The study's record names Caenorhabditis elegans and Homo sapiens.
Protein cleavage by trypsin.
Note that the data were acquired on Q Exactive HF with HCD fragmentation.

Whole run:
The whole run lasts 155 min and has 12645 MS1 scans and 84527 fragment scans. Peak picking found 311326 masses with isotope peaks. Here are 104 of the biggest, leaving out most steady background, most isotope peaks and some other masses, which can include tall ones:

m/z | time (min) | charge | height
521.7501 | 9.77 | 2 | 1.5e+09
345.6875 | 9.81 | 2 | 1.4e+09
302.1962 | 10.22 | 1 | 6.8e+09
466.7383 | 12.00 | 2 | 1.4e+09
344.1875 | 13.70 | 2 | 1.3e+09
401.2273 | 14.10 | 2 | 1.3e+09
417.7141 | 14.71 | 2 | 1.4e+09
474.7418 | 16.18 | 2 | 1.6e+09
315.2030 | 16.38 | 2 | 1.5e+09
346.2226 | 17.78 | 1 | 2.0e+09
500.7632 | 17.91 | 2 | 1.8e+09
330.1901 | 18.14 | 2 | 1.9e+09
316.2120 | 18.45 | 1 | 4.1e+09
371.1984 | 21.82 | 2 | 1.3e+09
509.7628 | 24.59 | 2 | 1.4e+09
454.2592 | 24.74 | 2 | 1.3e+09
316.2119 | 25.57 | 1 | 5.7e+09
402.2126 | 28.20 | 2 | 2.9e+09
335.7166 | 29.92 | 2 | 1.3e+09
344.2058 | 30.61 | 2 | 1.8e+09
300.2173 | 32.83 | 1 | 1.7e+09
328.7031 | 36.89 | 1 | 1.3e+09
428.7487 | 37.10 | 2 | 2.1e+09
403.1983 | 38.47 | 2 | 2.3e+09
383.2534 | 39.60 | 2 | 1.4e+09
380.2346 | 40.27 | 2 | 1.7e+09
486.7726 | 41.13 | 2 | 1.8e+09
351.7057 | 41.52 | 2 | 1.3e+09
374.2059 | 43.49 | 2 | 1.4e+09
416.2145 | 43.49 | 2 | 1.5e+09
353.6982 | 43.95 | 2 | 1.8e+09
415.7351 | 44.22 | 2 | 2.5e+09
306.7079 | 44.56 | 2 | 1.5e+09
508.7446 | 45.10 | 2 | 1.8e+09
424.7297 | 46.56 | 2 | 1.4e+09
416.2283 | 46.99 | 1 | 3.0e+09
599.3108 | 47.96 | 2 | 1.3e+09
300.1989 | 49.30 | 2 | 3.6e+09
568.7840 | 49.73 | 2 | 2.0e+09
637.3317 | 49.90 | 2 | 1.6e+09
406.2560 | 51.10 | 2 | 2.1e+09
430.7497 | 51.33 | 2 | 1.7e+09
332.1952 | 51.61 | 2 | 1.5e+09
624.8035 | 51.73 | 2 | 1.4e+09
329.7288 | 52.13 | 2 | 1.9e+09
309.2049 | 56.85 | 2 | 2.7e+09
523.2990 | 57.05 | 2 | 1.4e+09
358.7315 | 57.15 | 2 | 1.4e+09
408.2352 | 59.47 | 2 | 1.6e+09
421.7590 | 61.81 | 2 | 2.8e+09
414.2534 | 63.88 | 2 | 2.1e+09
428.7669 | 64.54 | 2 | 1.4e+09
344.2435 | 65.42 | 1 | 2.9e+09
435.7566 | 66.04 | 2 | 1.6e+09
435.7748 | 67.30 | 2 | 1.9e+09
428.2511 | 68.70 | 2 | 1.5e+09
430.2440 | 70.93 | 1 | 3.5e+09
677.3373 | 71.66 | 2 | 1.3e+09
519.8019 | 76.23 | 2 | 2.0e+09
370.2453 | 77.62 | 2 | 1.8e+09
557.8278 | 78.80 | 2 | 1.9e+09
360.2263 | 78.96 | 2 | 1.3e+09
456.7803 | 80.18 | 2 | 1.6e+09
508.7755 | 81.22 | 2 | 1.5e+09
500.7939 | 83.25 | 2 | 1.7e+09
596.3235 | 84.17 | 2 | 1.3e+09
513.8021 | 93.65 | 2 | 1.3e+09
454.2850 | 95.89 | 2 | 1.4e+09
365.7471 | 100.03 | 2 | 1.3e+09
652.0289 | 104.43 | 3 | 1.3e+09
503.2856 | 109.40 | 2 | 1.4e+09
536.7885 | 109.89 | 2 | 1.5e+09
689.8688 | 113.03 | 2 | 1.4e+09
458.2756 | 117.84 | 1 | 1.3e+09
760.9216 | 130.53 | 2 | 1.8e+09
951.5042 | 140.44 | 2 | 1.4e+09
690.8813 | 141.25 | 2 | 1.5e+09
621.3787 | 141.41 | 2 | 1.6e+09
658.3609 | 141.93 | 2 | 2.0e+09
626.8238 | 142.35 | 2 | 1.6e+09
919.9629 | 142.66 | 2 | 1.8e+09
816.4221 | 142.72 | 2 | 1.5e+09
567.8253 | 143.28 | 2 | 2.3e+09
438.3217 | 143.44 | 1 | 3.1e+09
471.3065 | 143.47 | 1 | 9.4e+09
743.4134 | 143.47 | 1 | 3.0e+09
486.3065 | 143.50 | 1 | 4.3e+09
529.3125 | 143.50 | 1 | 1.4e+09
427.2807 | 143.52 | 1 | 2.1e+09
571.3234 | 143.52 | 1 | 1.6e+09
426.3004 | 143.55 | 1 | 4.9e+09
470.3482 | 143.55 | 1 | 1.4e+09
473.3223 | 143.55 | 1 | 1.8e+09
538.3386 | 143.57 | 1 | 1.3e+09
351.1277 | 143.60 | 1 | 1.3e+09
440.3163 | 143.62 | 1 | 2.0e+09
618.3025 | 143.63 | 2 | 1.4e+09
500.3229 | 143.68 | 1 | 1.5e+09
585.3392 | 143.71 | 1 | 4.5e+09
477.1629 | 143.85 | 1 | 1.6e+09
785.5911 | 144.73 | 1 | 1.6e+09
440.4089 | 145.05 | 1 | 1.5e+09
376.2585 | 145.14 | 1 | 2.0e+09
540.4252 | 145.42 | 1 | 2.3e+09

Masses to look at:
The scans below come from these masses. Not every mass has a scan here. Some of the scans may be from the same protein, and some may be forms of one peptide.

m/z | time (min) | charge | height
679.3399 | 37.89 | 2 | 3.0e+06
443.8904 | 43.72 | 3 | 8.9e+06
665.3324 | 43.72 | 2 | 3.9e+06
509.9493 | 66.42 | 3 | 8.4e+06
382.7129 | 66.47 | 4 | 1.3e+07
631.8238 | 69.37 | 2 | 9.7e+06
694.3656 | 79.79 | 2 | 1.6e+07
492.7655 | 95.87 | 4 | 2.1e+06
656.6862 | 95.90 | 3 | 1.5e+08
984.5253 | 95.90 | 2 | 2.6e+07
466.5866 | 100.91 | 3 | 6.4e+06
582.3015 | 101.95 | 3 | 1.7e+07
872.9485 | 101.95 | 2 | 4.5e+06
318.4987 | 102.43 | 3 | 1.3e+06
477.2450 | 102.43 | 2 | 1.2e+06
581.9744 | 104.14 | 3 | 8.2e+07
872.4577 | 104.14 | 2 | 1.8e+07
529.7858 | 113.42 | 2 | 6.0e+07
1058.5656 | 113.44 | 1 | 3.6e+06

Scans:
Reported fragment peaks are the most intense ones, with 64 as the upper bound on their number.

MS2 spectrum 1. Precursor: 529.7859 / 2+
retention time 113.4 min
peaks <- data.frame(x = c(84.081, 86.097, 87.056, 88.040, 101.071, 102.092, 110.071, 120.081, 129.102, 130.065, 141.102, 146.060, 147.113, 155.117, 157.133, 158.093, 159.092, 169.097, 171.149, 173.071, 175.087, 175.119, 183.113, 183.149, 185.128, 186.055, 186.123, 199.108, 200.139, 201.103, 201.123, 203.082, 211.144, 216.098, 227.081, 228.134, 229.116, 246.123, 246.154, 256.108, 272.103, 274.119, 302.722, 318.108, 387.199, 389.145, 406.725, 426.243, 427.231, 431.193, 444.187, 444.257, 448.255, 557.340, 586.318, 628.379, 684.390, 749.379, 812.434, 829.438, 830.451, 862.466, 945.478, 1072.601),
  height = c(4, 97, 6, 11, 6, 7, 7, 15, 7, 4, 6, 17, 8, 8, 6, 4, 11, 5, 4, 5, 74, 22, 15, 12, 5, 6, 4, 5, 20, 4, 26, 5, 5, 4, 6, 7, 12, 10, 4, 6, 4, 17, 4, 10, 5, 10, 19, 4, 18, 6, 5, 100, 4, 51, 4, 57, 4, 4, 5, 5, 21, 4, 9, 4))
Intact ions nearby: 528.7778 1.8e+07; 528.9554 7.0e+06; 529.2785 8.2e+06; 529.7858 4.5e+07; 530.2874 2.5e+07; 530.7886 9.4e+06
Peptide: LDW[Oxidation]ALPTAR [fairly high, 90%]
From: Probable voltage-dependent anion-selective channel (vdac-1, Q21752)
Annotation: 86.097 is Imm-L/I, 88.040 is Imm-D, 157.133 is internal AL-CO, 158.093 is y1-NH3, 159.092 is Imm-W, 175.119 is y1, 183.149 is internal LP-CO, 185.128 is internal AL, 199.108 is internal PT, 201.123 is a2, 211.144 is internal LP, 229.116 is b2, 246.123 is internal W[Oxidation]A-CO, 246.154 is y2, 274.119 is internal W[Oxidation]A, 318.108 is internal DW[Oxidation], 389.145 is internal DW[Oxidation]A, 406.725 is y7-H2O++, 426.243 is y4-H2O, 427.231 is y4-NH3, 431.193 is b3, 444.257 is y4, 557.340 is y5, 628.379 is y6, 812.434 is y7-H2O, 830.451 is y7, 945.478 is y8

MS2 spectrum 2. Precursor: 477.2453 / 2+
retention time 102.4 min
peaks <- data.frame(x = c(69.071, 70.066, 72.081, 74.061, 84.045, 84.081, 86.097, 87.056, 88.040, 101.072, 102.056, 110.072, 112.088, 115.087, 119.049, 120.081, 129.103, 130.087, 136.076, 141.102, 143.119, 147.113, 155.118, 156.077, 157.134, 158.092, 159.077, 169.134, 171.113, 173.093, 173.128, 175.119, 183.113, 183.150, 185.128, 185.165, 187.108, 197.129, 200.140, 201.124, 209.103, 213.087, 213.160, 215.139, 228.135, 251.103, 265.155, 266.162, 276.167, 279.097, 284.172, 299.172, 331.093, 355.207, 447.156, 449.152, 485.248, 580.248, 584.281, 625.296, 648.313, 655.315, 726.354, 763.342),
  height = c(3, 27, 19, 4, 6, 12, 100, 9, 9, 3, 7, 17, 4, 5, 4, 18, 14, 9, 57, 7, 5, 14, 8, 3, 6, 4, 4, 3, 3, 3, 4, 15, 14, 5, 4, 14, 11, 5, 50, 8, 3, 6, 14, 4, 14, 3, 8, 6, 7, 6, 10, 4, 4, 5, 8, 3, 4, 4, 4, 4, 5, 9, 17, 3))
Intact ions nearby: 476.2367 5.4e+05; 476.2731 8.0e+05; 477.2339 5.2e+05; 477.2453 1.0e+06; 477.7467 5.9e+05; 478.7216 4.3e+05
Peptide: NLAANDAHK [high, 99%]
From: Probable voltage-dependent anion-selective channel (vdac-1, Q21752)
Annotation: 84.081 is Imm-K-NH3, 86.097 is Imm-L/I, 87.056 is a1, 88.040 is Imm-D, 110.072 is Imm-H, 129.103 is y1-H2O, 130.087 is y1-NH3, 147.113 is y1, 200.140 is a2, 228.135 is b2, 266.162 is y2-H2O, 284.172 is y2, 299.172 is b3, 355.207 is y3, 584.281 is y5, 655.315 is y6, 726.354 is y7

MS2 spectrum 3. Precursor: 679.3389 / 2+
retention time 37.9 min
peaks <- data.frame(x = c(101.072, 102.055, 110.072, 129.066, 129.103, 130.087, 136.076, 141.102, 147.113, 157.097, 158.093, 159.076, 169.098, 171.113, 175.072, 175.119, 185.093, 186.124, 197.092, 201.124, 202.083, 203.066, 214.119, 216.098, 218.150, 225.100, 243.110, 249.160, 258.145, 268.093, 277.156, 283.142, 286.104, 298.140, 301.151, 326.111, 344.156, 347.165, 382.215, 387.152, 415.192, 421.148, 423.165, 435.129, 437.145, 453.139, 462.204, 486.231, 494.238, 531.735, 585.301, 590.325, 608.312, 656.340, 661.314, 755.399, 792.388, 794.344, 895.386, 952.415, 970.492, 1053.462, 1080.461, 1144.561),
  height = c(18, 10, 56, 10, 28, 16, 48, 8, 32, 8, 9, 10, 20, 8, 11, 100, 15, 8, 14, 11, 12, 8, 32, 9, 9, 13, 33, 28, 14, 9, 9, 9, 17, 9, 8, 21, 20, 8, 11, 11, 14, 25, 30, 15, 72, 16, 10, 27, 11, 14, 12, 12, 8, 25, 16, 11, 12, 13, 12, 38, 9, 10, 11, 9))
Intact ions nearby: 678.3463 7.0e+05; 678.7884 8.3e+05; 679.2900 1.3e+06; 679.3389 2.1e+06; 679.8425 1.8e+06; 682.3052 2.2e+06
Peptide: VNSSSQVAVAATHS [high, 99%]
From: Probable voltage-dependent anion-selective channel (vdac-1, Q21752)
Annotation: 101.072 is Imm-Q, 110.072 is Imm-H, 186.124 is a2, 197.092 is b2-NH3, 214.119 is b2, 225.100 is y2-H2O, 243.110 is y2, 283.142 is b3-H2O, 301.151 is b3, 344.156 is y3, 415.192 is y4, 486.231 is y5, 585.301 is y6, 656.340 is y7, 755.399 is y8, 970.492 is y10, 1144.561 is y12

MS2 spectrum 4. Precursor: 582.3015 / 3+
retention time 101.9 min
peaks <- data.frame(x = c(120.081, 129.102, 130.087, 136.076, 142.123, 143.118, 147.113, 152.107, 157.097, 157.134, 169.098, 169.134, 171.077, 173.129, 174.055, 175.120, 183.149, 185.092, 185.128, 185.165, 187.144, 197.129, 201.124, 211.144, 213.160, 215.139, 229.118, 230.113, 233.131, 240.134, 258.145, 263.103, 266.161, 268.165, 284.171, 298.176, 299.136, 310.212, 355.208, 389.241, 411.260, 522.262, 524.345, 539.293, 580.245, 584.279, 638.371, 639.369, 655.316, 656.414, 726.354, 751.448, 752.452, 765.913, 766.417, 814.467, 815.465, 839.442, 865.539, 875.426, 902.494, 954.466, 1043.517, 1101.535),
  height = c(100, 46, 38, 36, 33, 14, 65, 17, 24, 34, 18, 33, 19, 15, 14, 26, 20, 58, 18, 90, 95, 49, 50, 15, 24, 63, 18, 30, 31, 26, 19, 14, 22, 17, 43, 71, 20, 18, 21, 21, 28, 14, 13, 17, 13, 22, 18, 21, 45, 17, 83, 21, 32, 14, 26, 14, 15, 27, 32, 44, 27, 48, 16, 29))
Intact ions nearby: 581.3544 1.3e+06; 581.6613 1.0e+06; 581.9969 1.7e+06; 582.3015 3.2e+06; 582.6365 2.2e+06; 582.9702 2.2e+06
Compared with scan 2, the neutral mass is about 791.41 Da heavier. The peaks in common include scan 2's y1, y2, y3, y5, y6 and y7.
Peptide: LTLSTQFN[Deamidated]LAANDAHK [high, 99%]
From: Probable voltage-dependent anion-selective channel (vdac-1, Q21752)
Annotation: 120.081 is Imm-F, 129.102 is y1-H2O, 130.087 is y1-NH3, 147.113 is y1, 187.144 is a2, 197.129 is b2-H2O, 215.139 is b2, 266.161 is y2-H2O, 284.171 is y2, 310.212 is b3-H2O, 355.208 is y3, 584.279 is y5, 655.316 is y6, 726.354 is y7, 839.442 is y8, 954.466 is y9, 1101.535 is y10

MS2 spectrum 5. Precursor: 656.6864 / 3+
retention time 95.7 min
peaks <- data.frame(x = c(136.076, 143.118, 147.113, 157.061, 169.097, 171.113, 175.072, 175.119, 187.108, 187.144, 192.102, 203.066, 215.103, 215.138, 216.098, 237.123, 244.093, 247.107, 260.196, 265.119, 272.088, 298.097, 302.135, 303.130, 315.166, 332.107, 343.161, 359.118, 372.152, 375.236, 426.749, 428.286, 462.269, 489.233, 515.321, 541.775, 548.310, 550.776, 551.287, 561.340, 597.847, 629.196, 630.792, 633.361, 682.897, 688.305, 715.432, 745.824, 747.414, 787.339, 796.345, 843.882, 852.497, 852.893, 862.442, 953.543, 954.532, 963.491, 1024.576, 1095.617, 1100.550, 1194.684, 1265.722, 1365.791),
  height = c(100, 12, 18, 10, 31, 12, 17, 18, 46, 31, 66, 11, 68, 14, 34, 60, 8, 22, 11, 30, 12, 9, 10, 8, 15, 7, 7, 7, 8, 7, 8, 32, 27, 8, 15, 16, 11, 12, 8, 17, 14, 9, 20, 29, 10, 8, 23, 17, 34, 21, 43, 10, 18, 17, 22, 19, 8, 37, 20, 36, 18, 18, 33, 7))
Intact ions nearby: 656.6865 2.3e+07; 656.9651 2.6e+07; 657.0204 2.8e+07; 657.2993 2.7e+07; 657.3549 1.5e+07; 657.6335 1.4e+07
Peptide: VN[Deamidated]SSSQVAVAATHSLSPALK [high, 99%]
From: Probable voltage-dependent anion-selective channel (vdac-1, Q21752)
Annotation: 147.113 is y1, 187.108 is a2, 215.103 is b2, 260.196 is y2, 302.135 is b3, 303.130 is internal SSQ, 315.166 is internal SQV, 426.749 is y8++, 428.286 is y4, 515.321 is y5, 548.310 is y11++, 597.847 is y12++, 633.361 is y13++, 682.897 is y14++, 715.432 is y7, 852.497 is y8, 953.543 is y9, 1024.576 is y10, 1095.617 is y11, 1194.684 is y12, 1265.722 is y13

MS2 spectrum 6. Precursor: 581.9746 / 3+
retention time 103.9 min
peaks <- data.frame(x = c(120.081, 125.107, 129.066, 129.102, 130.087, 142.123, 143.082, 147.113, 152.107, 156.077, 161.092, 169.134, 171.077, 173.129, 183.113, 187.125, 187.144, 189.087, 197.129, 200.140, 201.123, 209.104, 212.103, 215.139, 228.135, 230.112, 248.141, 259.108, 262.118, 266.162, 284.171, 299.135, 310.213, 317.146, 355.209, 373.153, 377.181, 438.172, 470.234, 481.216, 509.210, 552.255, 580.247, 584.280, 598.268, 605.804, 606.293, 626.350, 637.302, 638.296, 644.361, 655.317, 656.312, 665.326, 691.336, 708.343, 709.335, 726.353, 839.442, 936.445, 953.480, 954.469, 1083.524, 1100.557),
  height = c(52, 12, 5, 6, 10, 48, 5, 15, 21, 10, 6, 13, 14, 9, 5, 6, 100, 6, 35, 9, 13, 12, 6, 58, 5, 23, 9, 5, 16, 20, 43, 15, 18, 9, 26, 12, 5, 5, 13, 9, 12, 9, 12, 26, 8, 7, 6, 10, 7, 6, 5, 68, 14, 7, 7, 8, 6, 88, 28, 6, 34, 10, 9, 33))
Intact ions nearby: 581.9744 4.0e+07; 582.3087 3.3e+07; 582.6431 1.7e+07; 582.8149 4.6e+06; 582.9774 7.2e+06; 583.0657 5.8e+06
Against scan 4, the neutral mass is about 0.98 Da lighter. The peaks in common include scan 4's b2, y1, y2, y3, y5, y6, y7 and y8. Shifted by that mass: scan 4's y9 to 953.480, y10 to 1100.557.
Peptide: LTLSTQFNLAANDAHK [high, 99%]
From: Probable voltage-dependent anion-selective channel (vdac-1, Q21752)
Annotation: 120.081 is Imm-F, 129.102 is y1-H2O, 130.087 is y1-NH3, 143.082 is internal AA, 147.113 is y1, 161.092 is internal ST-CO, 171.077 is internal ST-H2O, 173.129 is internal LS-CO, 183.113 is internal LS-H2O, 187.144 is a2, 189.087 is internal ST, 197.129 is b2-H2O, 200.140 is internal NL-CO, 201.123 is internal LS, 209.104 is internal AH, 212.103 is internal TQ-H2O, 215.139 is b2, 228.135 is internal NL, 230.112 is internal TQ, 262.118 is internal FN, 266.162 is y2-H2O, 284.171 is y2, 299.135 is internal STQ-H2O, 310.213 is b3-H2O, 317.146 is internal STQ, 355.209 is y3, 377.181 is internal TQF, 438.172 is internal NDAH, 470.234 is y4, 584.280 is y5, 605.804 is y11-H2O++, 606.293 is y11-NH3++, 626.350 is b6-H2O, 637.302 is y6-H2O, 638.296 is y6-NH3, 644.361 is b6, 655.317 is y6, 665.326 is y12++, 708.343 is y7-H2O, 726.353 is y7, 839.442 is y8, 936.445 is y9-NH3, 953.480 is y9, 1083.524 is y10-NH3, 1100.557 is y10

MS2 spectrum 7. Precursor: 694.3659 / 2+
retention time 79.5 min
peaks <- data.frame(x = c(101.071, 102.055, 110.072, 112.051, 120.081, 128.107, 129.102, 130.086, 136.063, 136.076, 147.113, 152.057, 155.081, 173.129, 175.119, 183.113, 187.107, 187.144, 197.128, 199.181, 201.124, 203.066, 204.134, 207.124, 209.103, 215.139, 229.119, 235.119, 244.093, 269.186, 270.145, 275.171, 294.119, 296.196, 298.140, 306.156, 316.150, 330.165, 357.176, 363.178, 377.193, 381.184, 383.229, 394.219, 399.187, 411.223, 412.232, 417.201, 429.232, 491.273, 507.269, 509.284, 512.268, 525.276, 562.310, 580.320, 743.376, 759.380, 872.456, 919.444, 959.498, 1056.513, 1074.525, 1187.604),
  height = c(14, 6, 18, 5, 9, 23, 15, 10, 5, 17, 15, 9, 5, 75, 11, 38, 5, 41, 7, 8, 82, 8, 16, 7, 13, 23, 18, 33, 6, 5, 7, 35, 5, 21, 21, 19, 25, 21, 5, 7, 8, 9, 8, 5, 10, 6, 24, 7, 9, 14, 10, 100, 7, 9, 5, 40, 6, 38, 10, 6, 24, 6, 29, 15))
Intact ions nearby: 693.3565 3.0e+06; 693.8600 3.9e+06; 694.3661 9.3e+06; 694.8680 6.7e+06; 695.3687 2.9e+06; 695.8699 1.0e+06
Peptide: none found

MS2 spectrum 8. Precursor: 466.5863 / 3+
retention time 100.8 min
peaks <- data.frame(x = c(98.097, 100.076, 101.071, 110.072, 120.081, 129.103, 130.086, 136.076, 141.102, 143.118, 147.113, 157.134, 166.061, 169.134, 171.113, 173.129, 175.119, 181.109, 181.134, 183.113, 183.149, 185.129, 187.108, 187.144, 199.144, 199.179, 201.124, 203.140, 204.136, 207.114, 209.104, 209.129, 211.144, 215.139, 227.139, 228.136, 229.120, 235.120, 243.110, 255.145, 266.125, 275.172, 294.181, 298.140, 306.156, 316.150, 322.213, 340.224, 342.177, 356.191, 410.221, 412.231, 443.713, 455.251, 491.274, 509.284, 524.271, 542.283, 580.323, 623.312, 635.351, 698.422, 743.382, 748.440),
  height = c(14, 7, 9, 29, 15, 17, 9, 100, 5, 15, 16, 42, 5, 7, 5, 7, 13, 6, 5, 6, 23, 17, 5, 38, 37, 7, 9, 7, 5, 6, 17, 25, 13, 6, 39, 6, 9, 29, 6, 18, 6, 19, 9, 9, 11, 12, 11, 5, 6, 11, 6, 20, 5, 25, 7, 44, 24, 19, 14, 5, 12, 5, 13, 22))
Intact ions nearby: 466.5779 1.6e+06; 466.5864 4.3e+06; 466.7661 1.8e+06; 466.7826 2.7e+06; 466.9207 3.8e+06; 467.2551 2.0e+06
Peptide: [Delta:H(2)C(2)]-VTLDSLYAPHAGK [fairly high, 90%]
From: Probable voltage-dependent anion-selective channel (vdac-1, Q21752)
Annotation: 98.097 is a1, 110.072 is Imm-H, 129.103 is y1-H2O, 130.086 is y1-NH3, 136.076 is Imm-Y, 147.113 is y1, 173.129 is internal SL-CO, 181.109 is internal HA-CO, 183.113 is internal SL-H2O, 187.108 is y2-NH3, 187.144 is internal TL-CO, 199.144 is a2, 201.124 is internal SL, 204.136 is y2, 209.104 is internal HA, 209.129 is b2-H2O, 215.139 is internal TL, 227.139 is b2, 229.120 is internal LD, 235.120 is internal PH, 255.145 is y5++, 266.125 is internal HAG, 275.172 is y3, 298.140 is internal LDS-H2O, 306.156 is internal APH, 316.150 is internal LDS, 322.213 is b3-H2O, 340.224 is b3, 412.231 is y4, 455.251 is b4, 509.284 is y5, 524.271 is b5-H2O, 542.283 is b5, 580.323 is y6, 743.382 is y7

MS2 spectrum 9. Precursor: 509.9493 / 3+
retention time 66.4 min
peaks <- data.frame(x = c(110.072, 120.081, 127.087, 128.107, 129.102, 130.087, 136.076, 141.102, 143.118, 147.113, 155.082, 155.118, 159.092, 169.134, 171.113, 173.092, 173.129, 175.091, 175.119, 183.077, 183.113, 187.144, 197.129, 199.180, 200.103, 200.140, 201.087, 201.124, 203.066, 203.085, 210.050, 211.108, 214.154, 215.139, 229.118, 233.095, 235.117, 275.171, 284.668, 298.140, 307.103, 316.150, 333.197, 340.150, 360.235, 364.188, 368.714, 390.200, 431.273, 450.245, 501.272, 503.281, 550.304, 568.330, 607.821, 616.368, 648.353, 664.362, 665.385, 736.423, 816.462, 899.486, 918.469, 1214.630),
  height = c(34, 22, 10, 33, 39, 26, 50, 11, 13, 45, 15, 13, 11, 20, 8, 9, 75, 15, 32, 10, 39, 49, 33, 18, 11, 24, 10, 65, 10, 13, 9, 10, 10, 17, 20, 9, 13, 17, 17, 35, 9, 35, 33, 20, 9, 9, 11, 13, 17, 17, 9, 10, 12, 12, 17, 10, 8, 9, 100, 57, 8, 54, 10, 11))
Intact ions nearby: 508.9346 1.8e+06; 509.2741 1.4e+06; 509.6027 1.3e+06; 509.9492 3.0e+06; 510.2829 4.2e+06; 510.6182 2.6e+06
Peptide: VTLDSLYAPHAGKR [high, 99%]
From: Probable voltage-dependent anion-selective channel (vdac-1, Q21752)
Annotation: 110.072 is Imm-H, 136.076 is Imm-Y, 173.129 is a2, 175.119 is y1, 183.113 is b2-H2O, 187.144 is internal TL-CO, 197.129 is internal TL-H2O, 201.124 is b2, 203.066 is internal DS, 215.139 is internal TL, 229.118 is internal LD, 235.117 is internal PH, 284.668 is y5++, 298.140 is internal LDS-H2O, 316.150 is internal LDS, 333.197 is y6++, 360.235 is y3, 364.188 is internal SLY, 368.714 is y7++, 431.273 is y4, 450.245 is y8++, 550.304 is y10++, 568.330 is y5, 607.821 is y11++, 648.353 is y6-NH3, 664.362 is y12++, 665.385 is y6, 736.423 is y7, 899.486 is y8, 1214.630 is y11

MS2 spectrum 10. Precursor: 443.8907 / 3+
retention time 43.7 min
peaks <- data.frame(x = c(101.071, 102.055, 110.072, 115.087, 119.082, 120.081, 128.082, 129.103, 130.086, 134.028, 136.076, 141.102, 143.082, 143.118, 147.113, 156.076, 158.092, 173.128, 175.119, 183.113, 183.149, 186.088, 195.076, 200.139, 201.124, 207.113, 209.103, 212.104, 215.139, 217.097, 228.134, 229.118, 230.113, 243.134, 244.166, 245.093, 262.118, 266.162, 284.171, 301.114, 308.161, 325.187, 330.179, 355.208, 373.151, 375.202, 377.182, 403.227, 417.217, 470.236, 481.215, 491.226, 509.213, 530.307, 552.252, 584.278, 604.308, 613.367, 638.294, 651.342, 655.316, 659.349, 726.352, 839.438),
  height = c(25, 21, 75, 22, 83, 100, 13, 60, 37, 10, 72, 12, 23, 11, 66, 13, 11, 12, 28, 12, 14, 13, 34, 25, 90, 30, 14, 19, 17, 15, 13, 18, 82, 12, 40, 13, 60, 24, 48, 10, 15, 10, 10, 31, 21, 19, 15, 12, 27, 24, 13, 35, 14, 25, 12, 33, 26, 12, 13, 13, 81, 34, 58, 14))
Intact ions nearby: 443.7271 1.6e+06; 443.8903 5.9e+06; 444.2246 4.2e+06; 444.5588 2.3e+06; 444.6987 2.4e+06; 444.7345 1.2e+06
Relative to scan 2, this peptide measures about 376.17 Da heavier. The peaks in common include that scan's y1, y2, y3, y5, y6 and y7. Shifted by that mass: scan 2's b2 to 604.308 (b5 here).
Peptide: TQFNLAANDAHK [high, 99%]
From: Probable voltage-dependent anion-selective channel (vdac-1, Q21752)
Annotation: 101.071 is Imm-Q, 110.072 is Imm-H, 115.087 is internal AA-CO, 120.081 is Imm-F, 129.103 is y1-H2O, 130.086 is y1-NH3, 143.082 is internal AA, 147.113 is y1, 158.092 is internal AN-CO, 186.088 is internal AN, 200.139 is internal NL-CO, 209.103 is internal AH, 212.104 is b2-H2O, 228.134 is internal NL, 230.113 is b2, 262.118 is internal FN, 266.162 is y2-H2O, 284.171 is y2, 301.114 is internal AND, 355.208 is y3, 375.202 is internal FNL, 377.182 is b3, 470.236 is y4, 491.226 is b4, 584.278 is y5, 604.308 is b5, 638.294 is y6-NH3, 655.316 is y6, 726.352 is y7, 839.438 is y8

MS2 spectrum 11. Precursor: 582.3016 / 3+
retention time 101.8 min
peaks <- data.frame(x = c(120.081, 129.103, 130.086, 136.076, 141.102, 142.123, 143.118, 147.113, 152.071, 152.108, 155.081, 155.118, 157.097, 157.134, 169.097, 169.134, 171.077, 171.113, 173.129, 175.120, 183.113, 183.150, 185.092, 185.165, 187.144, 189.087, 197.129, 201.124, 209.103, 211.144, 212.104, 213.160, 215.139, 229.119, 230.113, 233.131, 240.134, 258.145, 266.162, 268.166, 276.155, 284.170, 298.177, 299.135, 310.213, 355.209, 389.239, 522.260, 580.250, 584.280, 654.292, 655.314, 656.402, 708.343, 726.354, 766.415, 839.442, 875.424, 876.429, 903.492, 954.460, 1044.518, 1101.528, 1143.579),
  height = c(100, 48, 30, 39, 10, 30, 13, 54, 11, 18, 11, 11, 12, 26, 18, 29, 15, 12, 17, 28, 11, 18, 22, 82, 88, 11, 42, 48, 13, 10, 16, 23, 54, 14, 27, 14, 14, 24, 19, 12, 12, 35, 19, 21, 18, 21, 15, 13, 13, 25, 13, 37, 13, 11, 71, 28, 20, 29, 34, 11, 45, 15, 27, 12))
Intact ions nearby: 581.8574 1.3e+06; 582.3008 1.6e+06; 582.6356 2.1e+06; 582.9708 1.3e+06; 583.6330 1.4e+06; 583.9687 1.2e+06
Same precursor as scan 4 and at about the same time. Shared peaks include scan 4's y2, y3, y5, y6, y7, y8, y9 and y10.
Peptide: LTLSTQFN[Deamidated]LAANDAHK [high, 99%]
From: Probable voltage-dependent anion-selective channel (vdac-1, Q21752)
Annotation: 120.081 is Imm-F, 129.103 is y1-H2O, 130.086 is y1-NH3, 147.113 is y1, 171.077 is internal ST-H2O, 173.129 is internal LS-CO, 183.113 is internal LS-H2O, 187.144 is a2, 189.087 is internal ST, 197.129 is b2-H2O, 201.124 is internal LS, 209.103 is internal AH, 212.104 is internal TQ-H2O, 215.139 is b2, 229.119 is internal N[Deamidated]L, 230.113 is internal TQ, 266.162 is y2-H2O, 284.170 is y2, 310.213 is b3-H2O, 355.209 is y3, 584.280 is y5, 655.314 is y6, 708.343 is y7-H2O, 726.354 is y7, 839.442 is y8, 954.460 is y9, 1101.528 is y10

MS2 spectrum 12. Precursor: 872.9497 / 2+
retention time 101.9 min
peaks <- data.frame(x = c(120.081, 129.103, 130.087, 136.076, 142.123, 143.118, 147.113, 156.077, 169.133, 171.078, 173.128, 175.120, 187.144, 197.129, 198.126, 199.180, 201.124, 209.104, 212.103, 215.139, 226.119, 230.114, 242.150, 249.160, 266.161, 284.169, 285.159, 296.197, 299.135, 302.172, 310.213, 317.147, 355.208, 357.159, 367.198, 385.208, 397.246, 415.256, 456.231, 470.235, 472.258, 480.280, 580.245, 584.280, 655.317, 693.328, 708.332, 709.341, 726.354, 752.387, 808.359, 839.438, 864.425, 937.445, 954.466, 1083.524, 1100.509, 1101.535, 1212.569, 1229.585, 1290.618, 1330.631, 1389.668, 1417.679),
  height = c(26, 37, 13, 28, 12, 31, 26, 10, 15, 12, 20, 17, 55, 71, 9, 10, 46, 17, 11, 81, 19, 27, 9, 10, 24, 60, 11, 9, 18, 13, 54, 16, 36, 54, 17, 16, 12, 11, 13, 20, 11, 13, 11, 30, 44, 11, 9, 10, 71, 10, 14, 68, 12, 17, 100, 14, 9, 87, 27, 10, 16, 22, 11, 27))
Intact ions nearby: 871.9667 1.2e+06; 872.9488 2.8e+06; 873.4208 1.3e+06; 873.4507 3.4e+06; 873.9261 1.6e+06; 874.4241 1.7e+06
Same neutral mass as scan 11, in a different charge state and at about the same time. Recurring here: that scan's y2, y3, y5, y6, y7, y8, y9 and y10.
Peptide: LTLSTQFN[Deamidated]LAANDAHK [high, 99%]
From: Probable voltage-dependent anion-selective channel (vdac-1, Q21752)
Annotation: 120.081 is Imm-F, 129.103 is y1-H2O, 130.087 is y1-NH3, 147.113 is y1, 173.128 is internal LS-CO, 187.144 is a2, 197.129 is b2-H2O, 201.124 is internal LS, 209.104 is internal AH, 212.103 is internal TQ-H2O, 215.139 is b2, 230.114 is internal TQ, 266.161 is y2-H2O, 284.169 is y2, 299.135 is internal STQ-H2O, 302.172 is internal TLS, 310.213 is b3-H2O, 317.147 is internal STQ, 355.208 is y3, 397.246 is b4-H2O, 415.256 is b4, 470.235 is y4, 584.280 is y5, 655.317 is y6, 709.341 is y13++, 726.354 is y7, 839.438 is y8, 937.445 is y9-NH3, 954.466 is y9, 1083.524 is y10-H2O, 1101.535 is y10, 1212.569 is y11-NH3, 1229.585 is y11, 1330.631 is y12, 1417.679 is y13

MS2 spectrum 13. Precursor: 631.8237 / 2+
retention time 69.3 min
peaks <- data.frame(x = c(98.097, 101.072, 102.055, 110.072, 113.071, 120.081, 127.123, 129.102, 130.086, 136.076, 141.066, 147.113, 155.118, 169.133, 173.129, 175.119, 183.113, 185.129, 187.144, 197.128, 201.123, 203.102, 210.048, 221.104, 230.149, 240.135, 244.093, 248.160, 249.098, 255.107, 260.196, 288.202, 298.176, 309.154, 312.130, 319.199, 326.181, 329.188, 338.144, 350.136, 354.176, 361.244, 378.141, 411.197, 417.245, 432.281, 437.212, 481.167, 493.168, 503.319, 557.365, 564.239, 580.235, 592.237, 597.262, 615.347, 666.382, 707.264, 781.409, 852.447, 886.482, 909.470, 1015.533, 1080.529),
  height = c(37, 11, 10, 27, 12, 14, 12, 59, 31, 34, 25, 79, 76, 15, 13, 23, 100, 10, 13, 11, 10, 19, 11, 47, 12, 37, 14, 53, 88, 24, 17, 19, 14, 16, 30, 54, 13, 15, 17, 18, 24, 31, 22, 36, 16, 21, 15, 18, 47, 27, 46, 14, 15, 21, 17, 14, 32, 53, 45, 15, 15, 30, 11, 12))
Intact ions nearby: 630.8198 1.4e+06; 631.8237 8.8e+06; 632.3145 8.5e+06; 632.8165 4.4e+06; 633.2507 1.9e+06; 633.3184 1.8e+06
Peptide: [Delta:H(2)C(2)]-VGGNGADYALATK [fairly high, 90%]
From: Probable voltage-dependent anion-selective channel (vdac-1, Q21752)
Annotation: 98.097 is a1, 129.102 is y1-H2O, 130.086 is y1-NH3, 136.076 is Imm-Y, 147.113 is y1, 155.118 is a2, 183.113 is b2, 185.129 is internal AL, 230.149 is y2-H2O, 240.135 is b3, 244.093 is internal GAD, 248.160 is y2, 319.199 is y3, 326.181 is a4, 350.136 is internal ADY, 354.176 is b4, 411.197 is b5, 432.281 is y4, 503.319 is y5, 580.235 is b7-NH3, 597.262 is b7, 666.382 is y6, 781.409 is y7, 852.447 is y8, 909.470 is y9, 1080.529 is y11

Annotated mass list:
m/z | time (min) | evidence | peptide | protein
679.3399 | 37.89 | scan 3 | VNSSSQVAVAATHS | vdac-1
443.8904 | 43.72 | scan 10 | TQFNLAANDAHK | vdac-1
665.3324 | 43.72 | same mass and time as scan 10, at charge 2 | TQFNLAANDAHK | vdac-1
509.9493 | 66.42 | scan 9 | VTLDSLYAPHAGKR | vdac-1
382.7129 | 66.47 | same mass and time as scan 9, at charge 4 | VTLDSLYAPHAGKR | vdac-1
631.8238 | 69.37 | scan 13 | [Delta:H(2)C(2)]-VGGNGADYALATK | vdac-1
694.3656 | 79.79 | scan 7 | unknown | -
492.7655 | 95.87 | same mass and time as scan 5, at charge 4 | VN[Deamidated]SSSQVAVAATHSLSPALK | vdac-1
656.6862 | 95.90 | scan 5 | VN[Deamidated]SSSQVAVAATHSLSPALK | vdac-1
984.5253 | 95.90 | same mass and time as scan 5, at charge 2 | VN[Deamidated]SSSQVAVAATHSLSPALK | vdac-1
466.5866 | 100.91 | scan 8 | [Delta:H(2)C(2)]-VTLDSLYAPHAGK | vdac-1
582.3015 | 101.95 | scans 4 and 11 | LTLSTQFN[Deamidated]LAANDAHK | vdac-1
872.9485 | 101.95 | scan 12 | LTLSTQFN[Deamidated]LAANDAHK | vdac-1
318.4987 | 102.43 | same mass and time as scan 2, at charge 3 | NLAANDAHK | vdac-1
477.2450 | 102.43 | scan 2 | NLAANDAHK | vdac-1
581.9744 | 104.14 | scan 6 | LTLSTQFNLAANDAHK | vdac-1
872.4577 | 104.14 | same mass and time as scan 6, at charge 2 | LTLSTQFNLAANDAHK | vdac-1
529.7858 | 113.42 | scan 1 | LDW[Oxidation]ALPTAR | vdac-1
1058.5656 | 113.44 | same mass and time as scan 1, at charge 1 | LDW[Oxidation]ALPTAR | vdac-1

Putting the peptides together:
- Scans 1, 2, 3, 4, 5, 6, 8, 9, 10, 11, 12 and 13: 9 peptides of Probable voltage-dependent anion-selective channel (vdac-1, Q21752). These scans cover residues 98-111, 117-125, 212-224 and 237-272 of its 283 residues.